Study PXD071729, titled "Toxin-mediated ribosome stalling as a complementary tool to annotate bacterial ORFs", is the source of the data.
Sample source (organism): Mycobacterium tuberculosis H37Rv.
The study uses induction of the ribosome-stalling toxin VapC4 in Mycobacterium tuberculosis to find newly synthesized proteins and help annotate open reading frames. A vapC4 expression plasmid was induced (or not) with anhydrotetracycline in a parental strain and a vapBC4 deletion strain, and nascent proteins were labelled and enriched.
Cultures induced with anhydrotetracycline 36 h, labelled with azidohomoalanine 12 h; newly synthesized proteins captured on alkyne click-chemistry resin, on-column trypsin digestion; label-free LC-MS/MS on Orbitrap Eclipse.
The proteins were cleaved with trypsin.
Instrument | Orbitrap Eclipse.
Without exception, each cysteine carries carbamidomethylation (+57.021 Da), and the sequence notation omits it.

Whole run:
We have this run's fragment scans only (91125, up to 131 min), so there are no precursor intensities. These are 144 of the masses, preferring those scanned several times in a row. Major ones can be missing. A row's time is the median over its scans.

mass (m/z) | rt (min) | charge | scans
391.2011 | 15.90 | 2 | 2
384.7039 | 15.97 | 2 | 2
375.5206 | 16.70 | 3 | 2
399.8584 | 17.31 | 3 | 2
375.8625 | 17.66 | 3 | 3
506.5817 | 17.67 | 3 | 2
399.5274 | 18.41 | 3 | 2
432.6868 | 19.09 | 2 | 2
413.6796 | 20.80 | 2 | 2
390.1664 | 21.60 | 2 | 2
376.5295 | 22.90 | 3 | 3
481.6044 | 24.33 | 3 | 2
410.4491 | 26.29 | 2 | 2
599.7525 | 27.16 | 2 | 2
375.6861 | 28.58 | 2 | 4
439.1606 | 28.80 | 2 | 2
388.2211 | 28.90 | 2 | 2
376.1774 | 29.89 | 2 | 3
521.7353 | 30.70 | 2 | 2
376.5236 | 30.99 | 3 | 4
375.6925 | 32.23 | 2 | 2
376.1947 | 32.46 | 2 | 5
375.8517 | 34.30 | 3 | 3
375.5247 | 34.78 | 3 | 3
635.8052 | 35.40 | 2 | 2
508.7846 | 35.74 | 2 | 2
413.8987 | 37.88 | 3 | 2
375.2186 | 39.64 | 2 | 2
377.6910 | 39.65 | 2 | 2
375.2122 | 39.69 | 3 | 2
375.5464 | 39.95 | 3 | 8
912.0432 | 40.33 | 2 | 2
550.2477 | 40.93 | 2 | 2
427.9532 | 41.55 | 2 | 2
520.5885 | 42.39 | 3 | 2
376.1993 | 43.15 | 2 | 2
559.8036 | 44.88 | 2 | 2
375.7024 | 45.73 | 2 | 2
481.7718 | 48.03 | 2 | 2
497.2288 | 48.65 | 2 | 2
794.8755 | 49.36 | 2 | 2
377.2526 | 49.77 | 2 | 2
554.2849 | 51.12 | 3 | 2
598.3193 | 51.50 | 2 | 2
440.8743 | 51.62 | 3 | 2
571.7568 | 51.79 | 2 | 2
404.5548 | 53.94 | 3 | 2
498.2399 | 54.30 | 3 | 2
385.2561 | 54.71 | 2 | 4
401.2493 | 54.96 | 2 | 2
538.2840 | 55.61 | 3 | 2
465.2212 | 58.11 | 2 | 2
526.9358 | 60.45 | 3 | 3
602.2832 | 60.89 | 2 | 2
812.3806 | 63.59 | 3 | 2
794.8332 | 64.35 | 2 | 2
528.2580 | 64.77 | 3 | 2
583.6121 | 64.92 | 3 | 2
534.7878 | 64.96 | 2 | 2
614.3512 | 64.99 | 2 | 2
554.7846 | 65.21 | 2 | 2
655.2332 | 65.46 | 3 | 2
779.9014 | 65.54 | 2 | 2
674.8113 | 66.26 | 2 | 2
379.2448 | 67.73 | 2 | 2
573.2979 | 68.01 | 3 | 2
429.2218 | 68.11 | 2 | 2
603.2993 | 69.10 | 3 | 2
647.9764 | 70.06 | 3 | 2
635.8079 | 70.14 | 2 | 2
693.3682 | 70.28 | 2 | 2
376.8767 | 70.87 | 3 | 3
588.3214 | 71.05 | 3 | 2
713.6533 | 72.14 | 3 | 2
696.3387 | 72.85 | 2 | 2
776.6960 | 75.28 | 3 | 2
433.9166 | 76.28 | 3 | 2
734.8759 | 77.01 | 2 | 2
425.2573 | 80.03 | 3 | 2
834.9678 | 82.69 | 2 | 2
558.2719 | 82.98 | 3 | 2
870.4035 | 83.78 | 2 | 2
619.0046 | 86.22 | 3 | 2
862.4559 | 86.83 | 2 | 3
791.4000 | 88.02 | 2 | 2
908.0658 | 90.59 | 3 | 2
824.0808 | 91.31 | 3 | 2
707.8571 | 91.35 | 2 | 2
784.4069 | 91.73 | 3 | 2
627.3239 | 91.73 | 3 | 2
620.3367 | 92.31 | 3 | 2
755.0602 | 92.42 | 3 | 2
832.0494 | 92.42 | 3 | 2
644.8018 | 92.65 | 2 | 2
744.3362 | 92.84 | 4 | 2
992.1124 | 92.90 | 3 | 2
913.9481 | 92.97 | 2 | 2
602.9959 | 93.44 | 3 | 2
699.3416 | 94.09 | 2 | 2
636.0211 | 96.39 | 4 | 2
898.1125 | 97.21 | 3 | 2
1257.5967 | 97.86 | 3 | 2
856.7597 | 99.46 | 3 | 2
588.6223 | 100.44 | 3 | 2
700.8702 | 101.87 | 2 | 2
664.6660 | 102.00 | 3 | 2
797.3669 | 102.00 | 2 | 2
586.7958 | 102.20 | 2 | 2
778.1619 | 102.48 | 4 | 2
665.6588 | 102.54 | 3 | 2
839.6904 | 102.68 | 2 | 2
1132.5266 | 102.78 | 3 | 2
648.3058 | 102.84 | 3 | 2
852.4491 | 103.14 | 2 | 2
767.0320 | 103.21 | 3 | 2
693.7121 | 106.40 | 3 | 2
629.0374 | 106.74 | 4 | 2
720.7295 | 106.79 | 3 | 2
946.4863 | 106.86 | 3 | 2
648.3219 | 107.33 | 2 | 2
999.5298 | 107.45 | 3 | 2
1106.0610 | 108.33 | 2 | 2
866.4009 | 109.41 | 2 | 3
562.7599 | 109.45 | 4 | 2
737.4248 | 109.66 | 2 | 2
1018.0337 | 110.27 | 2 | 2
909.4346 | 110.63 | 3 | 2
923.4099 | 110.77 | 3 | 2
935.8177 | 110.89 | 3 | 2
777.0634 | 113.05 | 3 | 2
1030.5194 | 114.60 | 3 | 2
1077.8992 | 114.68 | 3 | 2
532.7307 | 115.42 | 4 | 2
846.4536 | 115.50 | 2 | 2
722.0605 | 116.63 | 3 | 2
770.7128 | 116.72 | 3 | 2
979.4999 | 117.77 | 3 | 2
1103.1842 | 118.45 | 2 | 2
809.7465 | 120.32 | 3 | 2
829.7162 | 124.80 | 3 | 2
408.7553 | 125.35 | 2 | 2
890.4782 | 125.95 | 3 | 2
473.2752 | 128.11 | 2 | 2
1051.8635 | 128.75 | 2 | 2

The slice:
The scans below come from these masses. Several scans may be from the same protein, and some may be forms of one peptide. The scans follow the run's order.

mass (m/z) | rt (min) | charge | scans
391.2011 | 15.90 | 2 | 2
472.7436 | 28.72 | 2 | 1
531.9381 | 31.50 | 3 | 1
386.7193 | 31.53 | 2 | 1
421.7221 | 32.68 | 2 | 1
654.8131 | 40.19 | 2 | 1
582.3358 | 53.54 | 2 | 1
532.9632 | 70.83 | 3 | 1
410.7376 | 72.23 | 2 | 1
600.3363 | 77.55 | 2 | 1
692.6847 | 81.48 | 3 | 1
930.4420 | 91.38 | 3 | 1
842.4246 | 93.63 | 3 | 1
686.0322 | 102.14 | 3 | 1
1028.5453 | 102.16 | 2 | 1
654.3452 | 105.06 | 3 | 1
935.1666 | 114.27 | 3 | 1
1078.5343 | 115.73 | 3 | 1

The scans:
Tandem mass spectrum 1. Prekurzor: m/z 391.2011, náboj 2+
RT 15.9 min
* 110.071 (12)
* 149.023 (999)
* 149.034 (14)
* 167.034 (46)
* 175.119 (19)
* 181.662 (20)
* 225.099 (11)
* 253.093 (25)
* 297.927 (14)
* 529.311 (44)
Suggested sequence: DHPSAVR (prob. 0.90)
Marked peaks:
m/z 110.071: imm H
m/z 175.119: y1
m/z 225.099: a2
m/z 253.093: b2
m/z 529.311: y5

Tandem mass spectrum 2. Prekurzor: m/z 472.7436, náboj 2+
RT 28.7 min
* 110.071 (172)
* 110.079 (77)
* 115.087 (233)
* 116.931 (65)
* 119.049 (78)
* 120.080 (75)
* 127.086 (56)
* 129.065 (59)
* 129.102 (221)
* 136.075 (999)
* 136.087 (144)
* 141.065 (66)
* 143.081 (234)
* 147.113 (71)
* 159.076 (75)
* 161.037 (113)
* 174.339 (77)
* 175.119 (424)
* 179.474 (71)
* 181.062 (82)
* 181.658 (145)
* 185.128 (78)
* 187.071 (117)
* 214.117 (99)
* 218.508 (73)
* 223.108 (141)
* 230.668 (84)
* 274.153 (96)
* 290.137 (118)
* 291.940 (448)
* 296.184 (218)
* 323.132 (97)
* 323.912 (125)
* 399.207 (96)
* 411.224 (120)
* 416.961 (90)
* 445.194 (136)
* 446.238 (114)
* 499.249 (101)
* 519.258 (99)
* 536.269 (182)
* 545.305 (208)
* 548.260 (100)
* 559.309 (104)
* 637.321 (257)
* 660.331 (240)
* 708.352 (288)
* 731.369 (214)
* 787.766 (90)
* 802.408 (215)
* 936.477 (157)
Suggested sequence: AAAADVEAAR (prob. 0.99)
Marked peaks:
m/z 115.087: a2
m/z 143.081: b2
m/z 175.119: y1
m/z 214.117: b3
m/z 446.238: y4
m/z 499.249: b6
m/z 545.305: y5
m/z 660.331: y6
m/z 731.369: y7
m/z 802.408: y8

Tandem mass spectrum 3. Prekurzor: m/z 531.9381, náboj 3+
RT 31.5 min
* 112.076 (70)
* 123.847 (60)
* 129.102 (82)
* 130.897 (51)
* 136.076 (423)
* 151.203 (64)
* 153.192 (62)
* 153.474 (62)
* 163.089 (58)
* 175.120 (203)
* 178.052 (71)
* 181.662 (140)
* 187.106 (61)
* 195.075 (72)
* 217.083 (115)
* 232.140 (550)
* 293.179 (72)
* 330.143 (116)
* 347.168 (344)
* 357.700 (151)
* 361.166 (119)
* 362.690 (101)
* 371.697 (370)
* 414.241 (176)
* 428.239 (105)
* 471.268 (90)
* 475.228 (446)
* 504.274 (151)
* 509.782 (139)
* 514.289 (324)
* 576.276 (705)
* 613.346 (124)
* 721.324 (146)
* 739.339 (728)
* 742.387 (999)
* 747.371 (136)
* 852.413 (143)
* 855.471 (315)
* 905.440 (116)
Suggested sequence: KRGEAAEIYTQN(deam)GR (prob. 0.99)
Marked peaks:
m/z 136.076: imm Y
m/z 175.120: y1
m/z 232.140: y2
m/z 330.143: y3-17
m/z 347.168: y3
m/z 361.166: y6-18^2+
m/z 362.690: b7-18^2+
m/z 371.697: b7^2+
m/z 428.239: b8^2+
m/z 471.268: b4
m/z 475.228: y4
m/z 576.276: y5
m/z 613.346: b6
m/z 721.324: y6-18
m/z 739.339: y6
m/z 742.387: b7
m/z 855.471: b8

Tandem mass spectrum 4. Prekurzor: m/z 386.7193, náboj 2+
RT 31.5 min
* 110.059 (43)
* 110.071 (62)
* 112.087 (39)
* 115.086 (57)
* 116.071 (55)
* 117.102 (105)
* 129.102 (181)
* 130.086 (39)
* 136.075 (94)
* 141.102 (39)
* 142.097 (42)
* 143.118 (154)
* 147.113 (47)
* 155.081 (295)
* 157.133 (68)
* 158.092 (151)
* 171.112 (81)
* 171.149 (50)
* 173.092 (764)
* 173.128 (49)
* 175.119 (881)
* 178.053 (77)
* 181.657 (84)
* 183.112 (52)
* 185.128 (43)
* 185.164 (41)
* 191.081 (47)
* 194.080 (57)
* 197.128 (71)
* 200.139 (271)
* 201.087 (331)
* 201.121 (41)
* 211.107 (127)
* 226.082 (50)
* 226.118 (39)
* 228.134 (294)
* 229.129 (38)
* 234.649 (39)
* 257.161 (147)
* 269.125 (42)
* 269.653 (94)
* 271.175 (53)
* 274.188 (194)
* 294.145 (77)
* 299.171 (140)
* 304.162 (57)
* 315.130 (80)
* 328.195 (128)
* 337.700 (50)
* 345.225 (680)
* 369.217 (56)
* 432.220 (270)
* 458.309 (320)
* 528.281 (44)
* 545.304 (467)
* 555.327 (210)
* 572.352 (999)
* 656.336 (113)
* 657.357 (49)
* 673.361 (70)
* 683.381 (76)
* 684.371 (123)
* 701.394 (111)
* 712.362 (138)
Suggested sequence: AENIAVR (prob. 0.99)
Marked peaks:
m/z 112.087: imm R-17
m/z 143.118: AV-28 internal
m/z 157.133: IA-28 internal
m/z 158.092: y1-17
m/z 171.112: AV internal
m/z 173.092: a2
m/z 175.119: y1
m/z 185.128: IA internal
m/z 200.139: NI-28 internal
m/z 201.087: b2
m/z 228.134: NI internal
m/z 257.161: y2-17
m/z 274.188: y2
m/z 299.171: NIA internal
m/z 315.130: b3
m/z 328.195: y3-17
m/z 345.225: y3
m/z 458.309: y4
m/z 555.327: y5-17
m/z 572.352: y5
m/z 683.381: y6-18
m/z 684.371: y6-17
m/z 701.394: y6

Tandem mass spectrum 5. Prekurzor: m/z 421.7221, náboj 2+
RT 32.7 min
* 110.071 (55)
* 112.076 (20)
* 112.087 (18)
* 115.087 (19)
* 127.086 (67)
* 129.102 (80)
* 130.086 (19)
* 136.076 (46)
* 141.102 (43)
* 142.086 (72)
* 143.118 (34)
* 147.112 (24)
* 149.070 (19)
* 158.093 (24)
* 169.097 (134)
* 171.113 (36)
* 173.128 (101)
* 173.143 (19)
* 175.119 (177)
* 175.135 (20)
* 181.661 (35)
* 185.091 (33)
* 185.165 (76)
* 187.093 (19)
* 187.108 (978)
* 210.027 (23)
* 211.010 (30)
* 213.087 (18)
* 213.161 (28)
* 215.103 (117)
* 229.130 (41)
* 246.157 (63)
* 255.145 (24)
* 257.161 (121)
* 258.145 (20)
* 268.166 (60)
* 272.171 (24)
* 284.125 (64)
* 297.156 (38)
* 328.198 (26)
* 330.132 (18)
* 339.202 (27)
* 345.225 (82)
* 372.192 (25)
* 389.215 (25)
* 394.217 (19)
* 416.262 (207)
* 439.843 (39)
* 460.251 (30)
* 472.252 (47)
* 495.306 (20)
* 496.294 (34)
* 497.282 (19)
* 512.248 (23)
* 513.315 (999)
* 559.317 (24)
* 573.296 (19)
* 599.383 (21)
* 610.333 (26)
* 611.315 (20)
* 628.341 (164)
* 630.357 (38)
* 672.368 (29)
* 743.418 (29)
Suggested sequence: DVDPAVAR (prob. 0.99)
Marked peaks:
m/z 112.087: imm R-17
m/z 141.102: PA-28 internal
m/z 143.118: AV-28 internal
m/z 158.093: y1-17
m/z 169.097: PA internal
m/z 171.113: AV internal
m/z 175.119: y1
m/z 185.091: DP-28 internal
m/z 187.108: a2
m/z 213.087: DP internal
m/z 215.103: b2
m/z 229.130: y2-17
m/z 246.157: y2
m/z 257.161: y5^2+
m/z 268.166: PAV internal
m/z 284.125: DPA internal
m/z 328.198: y3-17
m/z 330.132: b3
m/z 339.202: PAVA internal
m/z 345.225: y3
m/z 416.262: y4
m/z 513.315: y5
m/z 610.333: y6-18
m/z 611.315: y6-17
m/z 628.341: y6

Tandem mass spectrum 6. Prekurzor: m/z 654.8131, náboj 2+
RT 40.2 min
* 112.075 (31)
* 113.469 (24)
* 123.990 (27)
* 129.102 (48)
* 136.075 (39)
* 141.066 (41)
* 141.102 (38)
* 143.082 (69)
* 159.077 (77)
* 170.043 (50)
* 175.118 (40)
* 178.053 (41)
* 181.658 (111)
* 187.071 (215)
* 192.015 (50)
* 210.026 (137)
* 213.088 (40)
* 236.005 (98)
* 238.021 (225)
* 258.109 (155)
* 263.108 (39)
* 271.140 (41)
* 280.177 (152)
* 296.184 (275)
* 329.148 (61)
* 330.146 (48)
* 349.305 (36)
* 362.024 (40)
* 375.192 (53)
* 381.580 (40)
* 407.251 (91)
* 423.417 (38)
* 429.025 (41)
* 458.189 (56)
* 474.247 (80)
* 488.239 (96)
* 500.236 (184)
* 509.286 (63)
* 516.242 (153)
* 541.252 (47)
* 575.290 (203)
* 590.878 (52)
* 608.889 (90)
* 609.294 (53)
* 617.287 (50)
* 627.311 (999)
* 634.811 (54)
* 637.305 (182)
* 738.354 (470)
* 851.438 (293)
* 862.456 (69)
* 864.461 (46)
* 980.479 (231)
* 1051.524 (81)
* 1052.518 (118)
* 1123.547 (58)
Suggested sequence: GEAAEIYTQNGR (prob. 0.99)
Marked peaks:
m/z 136.075: imm Y
m/z 159.077: a2
m/z 175.118: y1
m/z 187.071: b2
m/z 258.109: b3
m/z 329.148: b4
m/z 458.189: b5
m/z 474.247: y4
m/z 575.290: y5
m/z 738.354: y6
m/z 851.438: y7
m/z 980.479: y8
m/z 1051.524: y9

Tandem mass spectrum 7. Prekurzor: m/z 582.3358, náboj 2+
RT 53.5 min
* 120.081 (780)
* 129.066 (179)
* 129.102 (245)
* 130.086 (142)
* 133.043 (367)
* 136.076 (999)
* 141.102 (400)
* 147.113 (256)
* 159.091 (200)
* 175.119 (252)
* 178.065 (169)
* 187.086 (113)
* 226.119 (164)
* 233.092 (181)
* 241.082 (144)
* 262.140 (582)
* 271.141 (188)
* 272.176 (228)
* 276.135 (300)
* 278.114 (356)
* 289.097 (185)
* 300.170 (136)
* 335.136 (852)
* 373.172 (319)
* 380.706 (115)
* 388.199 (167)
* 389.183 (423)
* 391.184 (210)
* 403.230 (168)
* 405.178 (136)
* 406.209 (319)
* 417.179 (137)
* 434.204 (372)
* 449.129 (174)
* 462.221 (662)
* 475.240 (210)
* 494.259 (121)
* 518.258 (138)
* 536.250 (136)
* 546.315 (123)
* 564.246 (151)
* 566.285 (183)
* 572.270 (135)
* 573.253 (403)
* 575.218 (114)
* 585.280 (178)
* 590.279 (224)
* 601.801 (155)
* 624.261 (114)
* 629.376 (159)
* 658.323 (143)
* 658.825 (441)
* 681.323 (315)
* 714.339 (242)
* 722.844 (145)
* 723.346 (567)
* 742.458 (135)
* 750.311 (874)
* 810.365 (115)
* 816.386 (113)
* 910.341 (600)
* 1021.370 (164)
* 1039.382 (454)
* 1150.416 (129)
Suggested sequence: AGVGHIQVLNR (prob. 0.90)
Marked peaks:
m/z 129.066: b2
m/z 175.119: y1
m/z 629.376: y5
m/z 742.458: y6
Probably mixed in: YNGVFQECCQAEDK/3 at m/z 583.24, with y1 147.113, y2 262.140, b2 278.114, b3 335.136, y3 391.184, b4 434.204, y4 462.221, y5 590.279, y6 750.311, y7 910.341, y8 1039.382

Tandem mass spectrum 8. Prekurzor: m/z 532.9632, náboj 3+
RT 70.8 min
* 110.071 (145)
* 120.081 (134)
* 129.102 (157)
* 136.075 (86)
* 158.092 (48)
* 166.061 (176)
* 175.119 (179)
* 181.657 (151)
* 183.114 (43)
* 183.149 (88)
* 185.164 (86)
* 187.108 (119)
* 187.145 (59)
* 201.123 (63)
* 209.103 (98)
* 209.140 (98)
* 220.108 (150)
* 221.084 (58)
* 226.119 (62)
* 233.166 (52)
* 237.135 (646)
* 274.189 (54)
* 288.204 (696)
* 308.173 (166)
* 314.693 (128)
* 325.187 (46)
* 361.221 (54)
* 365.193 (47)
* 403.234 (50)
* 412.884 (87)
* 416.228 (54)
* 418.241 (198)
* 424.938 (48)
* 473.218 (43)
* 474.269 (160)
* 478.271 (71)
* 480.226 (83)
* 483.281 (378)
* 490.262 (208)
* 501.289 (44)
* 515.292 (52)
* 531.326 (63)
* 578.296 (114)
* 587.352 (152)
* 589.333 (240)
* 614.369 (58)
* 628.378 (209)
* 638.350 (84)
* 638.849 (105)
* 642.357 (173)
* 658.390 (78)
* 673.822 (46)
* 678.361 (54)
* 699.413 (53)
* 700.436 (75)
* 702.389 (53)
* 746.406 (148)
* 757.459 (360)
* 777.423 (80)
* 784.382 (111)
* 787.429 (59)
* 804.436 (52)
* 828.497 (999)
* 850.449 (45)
Suggested sequence: IRESGVPAEALALDR (prob. 0.90)
Marked peaks:
m/z 158.092: y1-17
m/z 175.119: y1
m/z 403.234: y3
m/z 474.269: y4
m/z 478.271: y9^2+
m/z 587.352: y5
m/z 642.357: b6
m/z 658.390: y6
m/z 787.429: y7
Probably mixed in: VHAGLLADLR/2 at m/z 532.81, with b2 237.135, y2 288.204, b3 308.173, b4 365.193, y6 700.436, y7 757.459, b8 777.423, y8 828.497

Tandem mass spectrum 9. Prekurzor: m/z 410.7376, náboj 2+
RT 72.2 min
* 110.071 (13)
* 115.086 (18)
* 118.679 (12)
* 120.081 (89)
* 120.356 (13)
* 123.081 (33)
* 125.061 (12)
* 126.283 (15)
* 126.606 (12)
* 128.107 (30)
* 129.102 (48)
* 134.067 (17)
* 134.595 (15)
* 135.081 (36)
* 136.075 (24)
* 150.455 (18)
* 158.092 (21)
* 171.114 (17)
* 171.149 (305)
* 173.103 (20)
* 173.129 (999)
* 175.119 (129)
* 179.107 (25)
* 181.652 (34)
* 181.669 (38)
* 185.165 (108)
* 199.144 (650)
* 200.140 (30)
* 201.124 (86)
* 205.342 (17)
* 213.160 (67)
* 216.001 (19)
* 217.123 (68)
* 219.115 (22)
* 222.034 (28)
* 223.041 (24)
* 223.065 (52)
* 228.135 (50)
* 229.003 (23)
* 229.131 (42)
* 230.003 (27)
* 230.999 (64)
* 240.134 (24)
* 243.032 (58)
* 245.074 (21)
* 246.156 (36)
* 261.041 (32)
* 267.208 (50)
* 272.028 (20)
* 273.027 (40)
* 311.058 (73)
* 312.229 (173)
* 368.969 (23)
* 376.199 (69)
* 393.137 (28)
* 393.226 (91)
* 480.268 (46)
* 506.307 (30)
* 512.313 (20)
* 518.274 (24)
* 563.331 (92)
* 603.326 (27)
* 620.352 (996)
Suggested sequence: SLGGIFAR (prob. 0.99)
Marked peaks:
m/z 120.081: imm F
m/z 158.092: y1-17
m/z 171.114: LG internal
m/z 173.129: a2
m/z 175.119: y1
m/z 201.124: b2
m/z 219.115: FA internal
m/z 228.135: LGG internal
m/z 229.131: y2-17
m/z 240.134: b3-18
m/z 246.156: y2
m/z 376.199: y3-17
m/z 393.226: y3
m/z 506.307: y4
m/z 563.331: y5
m/z 603.326: y6-17
m/z 620.352: y6

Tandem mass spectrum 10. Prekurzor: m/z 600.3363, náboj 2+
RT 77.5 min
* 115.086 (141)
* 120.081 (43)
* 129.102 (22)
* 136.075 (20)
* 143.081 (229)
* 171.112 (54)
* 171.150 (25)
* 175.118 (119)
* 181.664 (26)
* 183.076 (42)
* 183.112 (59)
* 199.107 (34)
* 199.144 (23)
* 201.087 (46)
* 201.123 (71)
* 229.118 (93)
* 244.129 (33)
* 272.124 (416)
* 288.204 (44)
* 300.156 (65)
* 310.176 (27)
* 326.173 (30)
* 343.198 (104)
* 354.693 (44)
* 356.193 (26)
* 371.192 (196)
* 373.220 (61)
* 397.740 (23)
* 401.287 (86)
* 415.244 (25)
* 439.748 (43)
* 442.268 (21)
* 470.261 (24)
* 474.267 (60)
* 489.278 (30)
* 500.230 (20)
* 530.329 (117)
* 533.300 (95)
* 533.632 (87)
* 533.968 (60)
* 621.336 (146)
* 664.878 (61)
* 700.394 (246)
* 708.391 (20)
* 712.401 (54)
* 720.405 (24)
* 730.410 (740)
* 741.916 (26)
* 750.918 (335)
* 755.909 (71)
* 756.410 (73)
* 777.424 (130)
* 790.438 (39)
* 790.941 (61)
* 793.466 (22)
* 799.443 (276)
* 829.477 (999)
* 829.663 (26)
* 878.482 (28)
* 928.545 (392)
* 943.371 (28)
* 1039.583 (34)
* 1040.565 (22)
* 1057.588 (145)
Suggested sequence: AAEVVEAELLR (prob. 0.99)
Marked peaks:
m/z 115.086: a2
m/z 143.081: b2
m/z 171.150: VV-28 internal
m/z 175.118: y1
m/z 183.076: AE-18 internal
m/z 199.144: VV internal
m/z 201.087: AE internal
m/z 201.123: EV-28 internal
m/z 229.118: EV internal
m/z 244.129: a3
m/z 272.124: b3
m/z 288.204: y2
m/z 300.156: AEV internal
m/z 343.198: a4
m/z 371.192: b4
m/z 401.287: y3
m/z 415.244: y7^2+
m/z 442.268: a5
m/z 470.261: b5
m/z 530.329: y4
m/z 712.401: y6-18
m/z 730.410: y6
m/z 829.477: y7
m/z 928.545: y8
m/z 1039.583: y9-18
m/z 1040.565: y9-17
m/z 1057.588: y9

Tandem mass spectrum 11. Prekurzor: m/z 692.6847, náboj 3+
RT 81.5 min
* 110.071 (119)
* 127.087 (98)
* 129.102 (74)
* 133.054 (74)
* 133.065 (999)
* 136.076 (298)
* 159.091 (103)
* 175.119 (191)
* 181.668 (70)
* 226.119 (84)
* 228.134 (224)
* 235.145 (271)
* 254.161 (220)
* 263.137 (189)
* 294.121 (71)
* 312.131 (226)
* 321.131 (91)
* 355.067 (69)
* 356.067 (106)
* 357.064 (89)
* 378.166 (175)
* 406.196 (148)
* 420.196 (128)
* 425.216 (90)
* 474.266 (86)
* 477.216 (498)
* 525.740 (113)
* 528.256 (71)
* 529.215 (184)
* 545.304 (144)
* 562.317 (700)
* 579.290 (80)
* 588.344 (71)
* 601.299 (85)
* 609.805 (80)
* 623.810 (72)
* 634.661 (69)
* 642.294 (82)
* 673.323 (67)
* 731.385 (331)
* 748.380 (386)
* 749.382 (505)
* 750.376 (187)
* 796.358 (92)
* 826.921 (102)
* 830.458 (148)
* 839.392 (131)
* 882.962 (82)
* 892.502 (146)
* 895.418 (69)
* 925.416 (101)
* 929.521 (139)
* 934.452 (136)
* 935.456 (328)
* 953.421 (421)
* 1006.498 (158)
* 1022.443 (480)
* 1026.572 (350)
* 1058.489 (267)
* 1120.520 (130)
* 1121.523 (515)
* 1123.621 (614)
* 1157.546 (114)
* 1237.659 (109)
Suggested sequence: SSHIGYGHNPPVVWAIADR (prob. 0.99)
Marked peaks:
m/z 110.071: imm H
m/z 136.076: imm Y
m/z 159.091: imm W
m/z 175.119: y1
m/z 294.121: b3-18
m/z 312.131: b3
m/z 420.196: b8^2+
m/z 425.216: b4
m/z 474.266: y4
m/z 477.216: b9^2+
m/z 525.740: b10^2+
m/z 545.304: y5
m/z 562.317: y10^2+
m/z 623.810: b12^2+
m/z 634.661: y17^3+
m/z 731.385: y6
m/z 830.458: y7
m/z 839.392: b8
m/z 882.962: y16^2+
m/z 929.521: y8
m/z 953.421: b9
m/z 1026.572: y9
m/z 1123.621: y10
m/z 1237.659: y11
Probably mixed in: YVDAWGGMIQSR/2 at m/z 691.83, with b2 263.137, b3 378.166, y7 748.380, y8 934.452, y10 1120.520

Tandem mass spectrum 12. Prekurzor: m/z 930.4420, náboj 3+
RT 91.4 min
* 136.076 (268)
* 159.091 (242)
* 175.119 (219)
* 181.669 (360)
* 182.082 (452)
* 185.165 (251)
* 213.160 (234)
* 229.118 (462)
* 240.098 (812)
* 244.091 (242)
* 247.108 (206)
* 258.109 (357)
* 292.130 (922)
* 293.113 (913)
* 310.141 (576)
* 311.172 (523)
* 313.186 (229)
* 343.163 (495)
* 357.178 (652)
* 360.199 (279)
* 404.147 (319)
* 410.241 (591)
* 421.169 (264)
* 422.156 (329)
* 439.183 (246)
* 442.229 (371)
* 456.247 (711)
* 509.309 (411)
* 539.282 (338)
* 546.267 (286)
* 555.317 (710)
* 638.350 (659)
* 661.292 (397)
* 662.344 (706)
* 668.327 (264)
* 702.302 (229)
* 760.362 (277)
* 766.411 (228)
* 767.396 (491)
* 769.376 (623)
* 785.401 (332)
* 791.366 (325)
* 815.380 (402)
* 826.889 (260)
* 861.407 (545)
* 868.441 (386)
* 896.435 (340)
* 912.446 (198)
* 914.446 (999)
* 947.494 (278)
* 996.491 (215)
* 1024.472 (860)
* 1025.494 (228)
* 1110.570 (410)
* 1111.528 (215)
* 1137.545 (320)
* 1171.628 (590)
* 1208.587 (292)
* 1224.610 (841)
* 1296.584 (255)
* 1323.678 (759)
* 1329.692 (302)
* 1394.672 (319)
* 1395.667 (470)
Suggested sequence: SRPAPETAGEAGDGVWAIYTVDADGGAR (prob. 0.90)
Marked peaks:
m/z 136.076: imm Y
m/z 159.091: imm W
m/z 175.119: y1
m/z 240.098: AGE-18 internal
m/z 244.091: AGD internal
m/z 258.109: AGE internal
m/z 360.199: y4
m/z 546.267: y6
m/z 661.292: y7
m/z 760.362: y8
m/z 791.366: b16^2+
m/z 826.889: b17^2+
m/z 861.407: y9
m/z 1024.472: y10
m/z 1137.545: y11
m/z 1208.587: y12
m/z 1296.584: b14
m/z 1394.672: y13
m/z 1395.667: y13 13C
Probably mixed in: IVDGAVTEEPVNVVEQY/2 at m/z 930.97, with y1 182.082, b2 213.160, y2 310.141, y3 439.183, b5 456.247, b6 555.317, b8 785.401, b9 914.446, b11 1110.570, b12 1224.610, b13 1323.678

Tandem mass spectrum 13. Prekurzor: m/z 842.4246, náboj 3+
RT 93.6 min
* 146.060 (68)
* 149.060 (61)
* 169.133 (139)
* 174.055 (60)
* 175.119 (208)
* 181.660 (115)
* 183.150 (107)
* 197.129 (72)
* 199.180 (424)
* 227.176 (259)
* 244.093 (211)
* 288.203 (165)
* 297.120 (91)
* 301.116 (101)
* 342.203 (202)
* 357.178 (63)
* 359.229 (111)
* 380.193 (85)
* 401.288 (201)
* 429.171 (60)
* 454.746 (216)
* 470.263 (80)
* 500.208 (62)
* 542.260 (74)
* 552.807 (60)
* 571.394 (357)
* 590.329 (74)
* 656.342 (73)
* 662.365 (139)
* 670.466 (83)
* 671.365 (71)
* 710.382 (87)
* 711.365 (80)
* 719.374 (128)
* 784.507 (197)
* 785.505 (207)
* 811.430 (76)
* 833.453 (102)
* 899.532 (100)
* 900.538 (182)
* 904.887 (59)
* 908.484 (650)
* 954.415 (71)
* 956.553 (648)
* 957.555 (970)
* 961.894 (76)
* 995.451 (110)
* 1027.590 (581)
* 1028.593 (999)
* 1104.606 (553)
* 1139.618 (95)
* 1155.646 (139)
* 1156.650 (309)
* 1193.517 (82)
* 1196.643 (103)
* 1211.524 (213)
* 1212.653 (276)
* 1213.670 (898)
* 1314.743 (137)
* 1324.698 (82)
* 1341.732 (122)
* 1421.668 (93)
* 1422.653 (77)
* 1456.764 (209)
Suggested sequence: HELPLEM(ox)ESEPLPVPTTAIYSR (prob. 0.90)
Marked peaks:
m/z 175.119: y1
m/z 380.193: b3
m/z 454.746: y8^2+
m/z 552.807: y10^2+
m/z 590.329: b5
m/z 710.382: y6
m/z 719.374: b6
m/z 811.430: y7
m/z 908.484: y8
m/z 995.451: b8
m/z 1104.606: y10
m/z 1193.517: b10-18
m/z 1211.524: b10
m/z 1314.743: y12
m/z 1421.668: b12
Probably mixed in: LLDQGQAGDNVGLLLR/2 at m/z 841.46, with b2 227.176, y2 288.203, b3 342.203, y3 401.288, b4 470.263, y5 571.394, y6 670.466, y7 784.507, y8 899.532, y9 956.553, y10 1027.590, y11 1155.646

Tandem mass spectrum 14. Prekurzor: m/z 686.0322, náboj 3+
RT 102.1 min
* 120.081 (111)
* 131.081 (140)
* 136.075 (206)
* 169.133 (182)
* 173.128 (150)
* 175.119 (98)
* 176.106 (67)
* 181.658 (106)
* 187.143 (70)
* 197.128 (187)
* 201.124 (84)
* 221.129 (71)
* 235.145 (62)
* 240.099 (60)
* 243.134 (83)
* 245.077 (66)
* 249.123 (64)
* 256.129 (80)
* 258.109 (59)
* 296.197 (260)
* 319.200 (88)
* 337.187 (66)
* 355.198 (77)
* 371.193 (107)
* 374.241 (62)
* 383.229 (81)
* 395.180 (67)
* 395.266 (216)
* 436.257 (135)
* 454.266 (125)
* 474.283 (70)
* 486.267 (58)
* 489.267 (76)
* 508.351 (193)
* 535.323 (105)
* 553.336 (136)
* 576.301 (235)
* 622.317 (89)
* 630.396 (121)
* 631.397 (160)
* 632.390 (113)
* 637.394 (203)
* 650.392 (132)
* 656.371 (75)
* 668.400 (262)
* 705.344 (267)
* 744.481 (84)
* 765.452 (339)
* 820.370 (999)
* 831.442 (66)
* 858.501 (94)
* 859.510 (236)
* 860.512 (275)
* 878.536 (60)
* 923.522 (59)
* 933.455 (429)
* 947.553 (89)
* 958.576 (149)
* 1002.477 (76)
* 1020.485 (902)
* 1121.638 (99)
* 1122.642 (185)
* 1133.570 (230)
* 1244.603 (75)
Suggested sequence: SAPVVVLEQLSIDESDQVK (prob. 0.99)
Marked peaks:
m/z 131.081: a2
m/z 169.133: PV-28 internal
m/z 173.128: LS-28 internal
m/z 197.128: PV internal
m/z 201.124: LS internal
m/z 240.099: EQ-18 internal
m/z 243.134: LE internal
m/z 245.077: DE internal
m/z 256.129: b3
m/z 258.109: EQ internal
m/z 296.197: PVV internal
m/z 337.187: b4-18
m/z 355.198: b4
m/z 371.193: LEQ internal
m/z 374.241: y3
m/z 395.266: PVVV internal
m/z 436.257: b5-18
m/z 454.266: b5
m/z 489.267: y4
m/z 508.351: PVVVL internal
m/z 535.323: b6-18
m/z 553.336: b6
m/z 576.301: y5
m/z 622.317: y11-18^2+
m/z 637.394: PVVVLE internal
m/z 705.344: y6
m/z 820.370: y7
m/z 923.522: b9
m/z 933.455: y8
m/z 1002.477: y9-18
m/z 1020.485: y9
m/z 1133.570: y10
m/z 1244.603: y11-17

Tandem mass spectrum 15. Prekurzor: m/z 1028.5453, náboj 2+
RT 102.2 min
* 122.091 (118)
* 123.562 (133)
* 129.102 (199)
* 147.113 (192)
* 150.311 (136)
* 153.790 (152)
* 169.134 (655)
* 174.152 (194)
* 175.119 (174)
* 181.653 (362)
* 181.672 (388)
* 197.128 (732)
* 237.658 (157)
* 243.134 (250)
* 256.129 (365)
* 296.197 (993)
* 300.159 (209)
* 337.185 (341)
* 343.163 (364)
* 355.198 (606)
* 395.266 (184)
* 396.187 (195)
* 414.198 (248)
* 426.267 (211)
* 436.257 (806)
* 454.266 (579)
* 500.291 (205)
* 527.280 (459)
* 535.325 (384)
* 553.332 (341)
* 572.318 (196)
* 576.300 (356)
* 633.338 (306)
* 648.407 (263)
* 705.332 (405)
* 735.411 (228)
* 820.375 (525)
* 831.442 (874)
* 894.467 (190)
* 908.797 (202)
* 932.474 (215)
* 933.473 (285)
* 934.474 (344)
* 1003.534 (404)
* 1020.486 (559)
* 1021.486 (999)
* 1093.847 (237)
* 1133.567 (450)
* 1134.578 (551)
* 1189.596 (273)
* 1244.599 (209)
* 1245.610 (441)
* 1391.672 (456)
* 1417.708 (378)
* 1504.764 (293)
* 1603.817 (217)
The same neutral mass as scan 14, at another charge and at about the same time. Shared peaks include scan 14's b4, b5, b6, y5, y6, y7, y9 and y10.
Suggested sequence: SAPVVVLEQLSIDESDQVK (prob. 0.99)
Marked peaks:
m/z 129.102: y1-18
m/z 147.113: y1
m/z 256.129: b3
m/z 296.197: PVV internal
m/z 337.185: b4-18
m/z 355.198: b4
m/z 395.266: PVVV internal
m/z 436.257: b5-18
m/z 454.266: b5
m/z 535.325: b6-18
m/z 553.332: b6
m/z 576.300: y5
m/z 648.407: b7-18
m/z 705.332: y6
m/z 820.375: y7
m/z 1020.486: y9
m/z 1133.567: y10
m/z 1134.578: y10 13C
m/z 1244.599: y11-17
Probably mixed in: GGIDLAILDGEATPTGGMGIAK/2 at m/z 1029.04, with b4 343.163, b6 527.280, y7 633.338, y9 831.442, y13 1189.596, y15 1417.708

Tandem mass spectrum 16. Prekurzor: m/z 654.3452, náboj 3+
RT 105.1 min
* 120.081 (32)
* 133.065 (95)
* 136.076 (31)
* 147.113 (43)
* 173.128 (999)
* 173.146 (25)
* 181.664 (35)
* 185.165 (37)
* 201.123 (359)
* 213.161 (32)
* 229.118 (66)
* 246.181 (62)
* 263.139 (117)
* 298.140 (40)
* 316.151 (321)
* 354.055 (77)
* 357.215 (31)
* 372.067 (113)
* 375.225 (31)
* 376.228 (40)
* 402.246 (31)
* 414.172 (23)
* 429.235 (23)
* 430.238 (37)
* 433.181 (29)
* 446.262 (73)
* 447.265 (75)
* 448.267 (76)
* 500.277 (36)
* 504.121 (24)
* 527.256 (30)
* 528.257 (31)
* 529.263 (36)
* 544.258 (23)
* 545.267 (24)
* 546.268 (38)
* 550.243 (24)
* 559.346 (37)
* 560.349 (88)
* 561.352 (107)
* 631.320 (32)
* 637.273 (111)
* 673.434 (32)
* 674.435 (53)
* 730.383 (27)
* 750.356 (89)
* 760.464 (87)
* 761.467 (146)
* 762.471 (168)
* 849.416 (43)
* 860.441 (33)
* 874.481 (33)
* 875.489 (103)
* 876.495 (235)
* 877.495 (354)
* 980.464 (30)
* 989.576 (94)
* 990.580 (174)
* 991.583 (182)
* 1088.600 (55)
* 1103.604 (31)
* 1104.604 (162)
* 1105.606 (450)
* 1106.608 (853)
Suggested sequence: VLASPLVTEAMVLSTCNR (prob. 0.90)
Marked peaks:
m/z 185.165: a2
m/z 213.161: b2
m/z 550.243: y4
m/z 637.273: y5
m/z 750.356: y6
m/z 849.416: y7
m/z 980.464: y8

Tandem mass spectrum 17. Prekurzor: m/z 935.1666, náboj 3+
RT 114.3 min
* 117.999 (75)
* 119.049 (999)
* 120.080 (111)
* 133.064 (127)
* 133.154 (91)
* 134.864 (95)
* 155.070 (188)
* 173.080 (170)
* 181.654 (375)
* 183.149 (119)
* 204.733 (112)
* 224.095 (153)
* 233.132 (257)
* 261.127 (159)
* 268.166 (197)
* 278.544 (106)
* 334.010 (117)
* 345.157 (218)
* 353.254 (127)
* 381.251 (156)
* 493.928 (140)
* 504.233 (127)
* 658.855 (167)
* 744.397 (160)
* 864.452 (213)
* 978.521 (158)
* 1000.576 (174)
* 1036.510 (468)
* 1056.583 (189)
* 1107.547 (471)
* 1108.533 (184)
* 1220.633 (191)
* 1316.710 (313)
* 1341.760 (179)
Suggested sequence: M(ox)LPAGDGHPVLVLPGLLAGDGSTW(diox)ILR (prob. 0.35)
Marked peaks:
m/z 233.132: a2
m/z 261.127: b2
m/z 268.166: LPG internal
m/z 381.251: LPGL internal
m/z 658.855: b13^2+
m/z 744.397: y14^2+
m/z 864.452: y7
m/z 1036.510: y9
m/z 1107.547: y10
m/z 1220.633: y11
m/z 1316.710: b13

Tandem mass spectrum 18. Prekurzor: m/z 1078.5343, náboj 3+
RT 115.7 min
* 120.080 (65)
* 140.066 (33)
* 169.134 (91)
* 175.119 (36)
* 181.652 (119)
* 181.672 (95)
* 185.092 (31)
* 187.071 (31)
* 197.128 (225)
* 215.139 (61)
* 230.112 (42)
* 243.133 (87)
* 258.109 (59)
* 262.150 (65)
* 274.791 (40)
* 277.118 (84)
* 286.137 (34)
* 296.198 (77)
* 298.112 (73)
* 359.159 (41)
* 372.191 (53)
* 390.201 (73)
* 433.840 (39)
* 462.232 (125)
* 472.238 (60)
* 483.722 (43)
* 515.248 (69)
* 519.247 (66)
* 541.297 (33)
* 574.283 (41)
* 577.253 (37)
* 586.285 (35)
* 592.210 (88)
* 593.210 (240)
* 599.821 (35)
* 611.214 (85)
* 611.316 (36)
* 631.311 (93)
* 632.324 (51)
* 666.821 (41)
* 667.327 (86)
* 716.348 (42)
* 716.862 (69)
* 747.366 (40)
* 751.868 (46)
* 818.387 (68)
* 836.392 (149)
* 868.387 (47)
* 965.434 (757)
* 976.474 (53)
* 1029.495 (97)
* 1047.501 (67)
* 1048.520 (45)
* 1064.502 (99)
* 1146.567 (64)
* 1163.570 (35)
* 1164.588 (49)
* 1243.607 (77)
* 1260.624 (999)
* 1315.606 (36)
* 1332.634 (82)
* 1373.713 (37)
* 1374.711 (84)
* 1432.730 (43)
Suggested sequence: ELFELDQTAVDAVATAGELPVVPSGFDAESR (prob. 0.99)
Marked peaks:
m/z 120.080: imm F
m/z 169.134: PV-28 internal
m/z 175.119: y1
m/z 185.092: PS internal
m/z 187.071: DA internal
m/z 197.128: PV internal
m/z 215.139: a2
m/z 230.112: QT internal
m/z 243.133: b2
m/z 258.109: AGE internal
m/z 262.150: y2
m/z 277.118: FE internal
m/z 296.198: PVV internal
m/z 359.159: TAGE internal
m/z 372.191: b3-18
m/z 390.201: b3
m/z 462.232: y4
m/z 519.247: b4
m/z 577.253: y5
m/z 632.324: b5
m/z 747.366: b6
m/z 751.868: y14^2+
m/z 868.387: y8
m/z 965.434: y9
m/z 976.474: b8
m/z 1029.495: b9-18
m/z 1047.501: b9
m/z 1064.502: y10
m/z 1146.567: b10
m/z 1163.570: y11
m/z 1243.607: b11-18
m/z 1260.624: y12
m/z 1315.606: b12-17
m/z 1332.634: b12
m/z 1373.713: y13

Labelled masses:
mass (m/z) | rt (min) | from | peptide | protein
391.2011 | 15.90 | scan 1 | DHPSAVR | Alpha/beta hydrolase (O05294)
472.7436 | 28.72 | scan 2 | AAAADVEAAR | hemA
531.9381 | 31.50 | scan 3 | KRGEAAEIYTQN(deam)GR | Conserved protein (I6X831)
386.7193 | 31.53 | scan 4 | AENIAVR | Alpha/beta hydrolase (O05294)
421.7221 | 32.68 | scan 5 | DVDPAVAR | hemA
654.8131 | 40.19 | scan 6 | GEAAEIYTQNGR | Conserved protein (I6X831)
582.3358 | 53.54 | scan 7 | AGVGHIQVLNR | hemA
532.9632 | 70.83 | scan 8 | IRESGVPAEALALDR | hemA
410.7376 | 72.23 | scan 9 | SLGGIFAR | Alpha/beta hydrolase (O05294)
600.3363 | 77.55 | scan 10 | AAEVVEAELLR | hemA
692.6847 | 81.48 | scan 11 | SSHIGYGHNPPVVWAIADR | Alpha/beta hydrolase (O05294)
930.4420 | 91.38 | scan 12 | SRPAPETAGEAGDGVWAIYTVDADGGAR | Rv0313
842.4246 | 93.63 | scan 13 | HELPLEM(ox)ESEPLPVPTTAIYSR | Alpha/beta hydrolase (O05294)
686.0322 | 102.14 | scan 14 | SAPVVVLEQLSIDESDQVK | hemA
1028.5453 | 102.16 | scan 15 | SAPVVVLEQLSIDESDQVK | hemA
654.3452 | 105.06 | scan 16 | VLASPLVTEAMVLSTCNR | hemA
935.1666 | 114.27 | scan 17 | M(ox)LPAGDGHPVLVLPGLLAGDGSTW(diox)ILR (only a guess) | Alpha/beta hydrolase (O05294), if the peptide is right
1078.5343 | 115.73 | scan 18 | ELFELDQTAVDAVATAGELPVVPSGFDAESR | hemA

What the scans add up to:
- Scans 1, 4, 9, 11 and 13: 5 peptides of Alpha/beta hydrolase (Rv1192, O05294). These scans cover residues 120-127, 132-138, 172-193 and 211-236 of its 275 residues. Scan 17 may belong here too.
- Scans 2, 5, 7, 8, 10, 14, 15, 16 and 18: 8 peptides of Glutamyl-tRNA reductase (hemA, P9WMP7). These scans cover residues 12-30, 35-52, 204-214, 226-240, 293-300, 320-329, 359-369 and 422-452 of its 468 residues.
- Scans 3 and 6: 2 peptides of Conserved protein (Rv3688c, I6X831). These scans cover residues 62-75 of its 154 residues.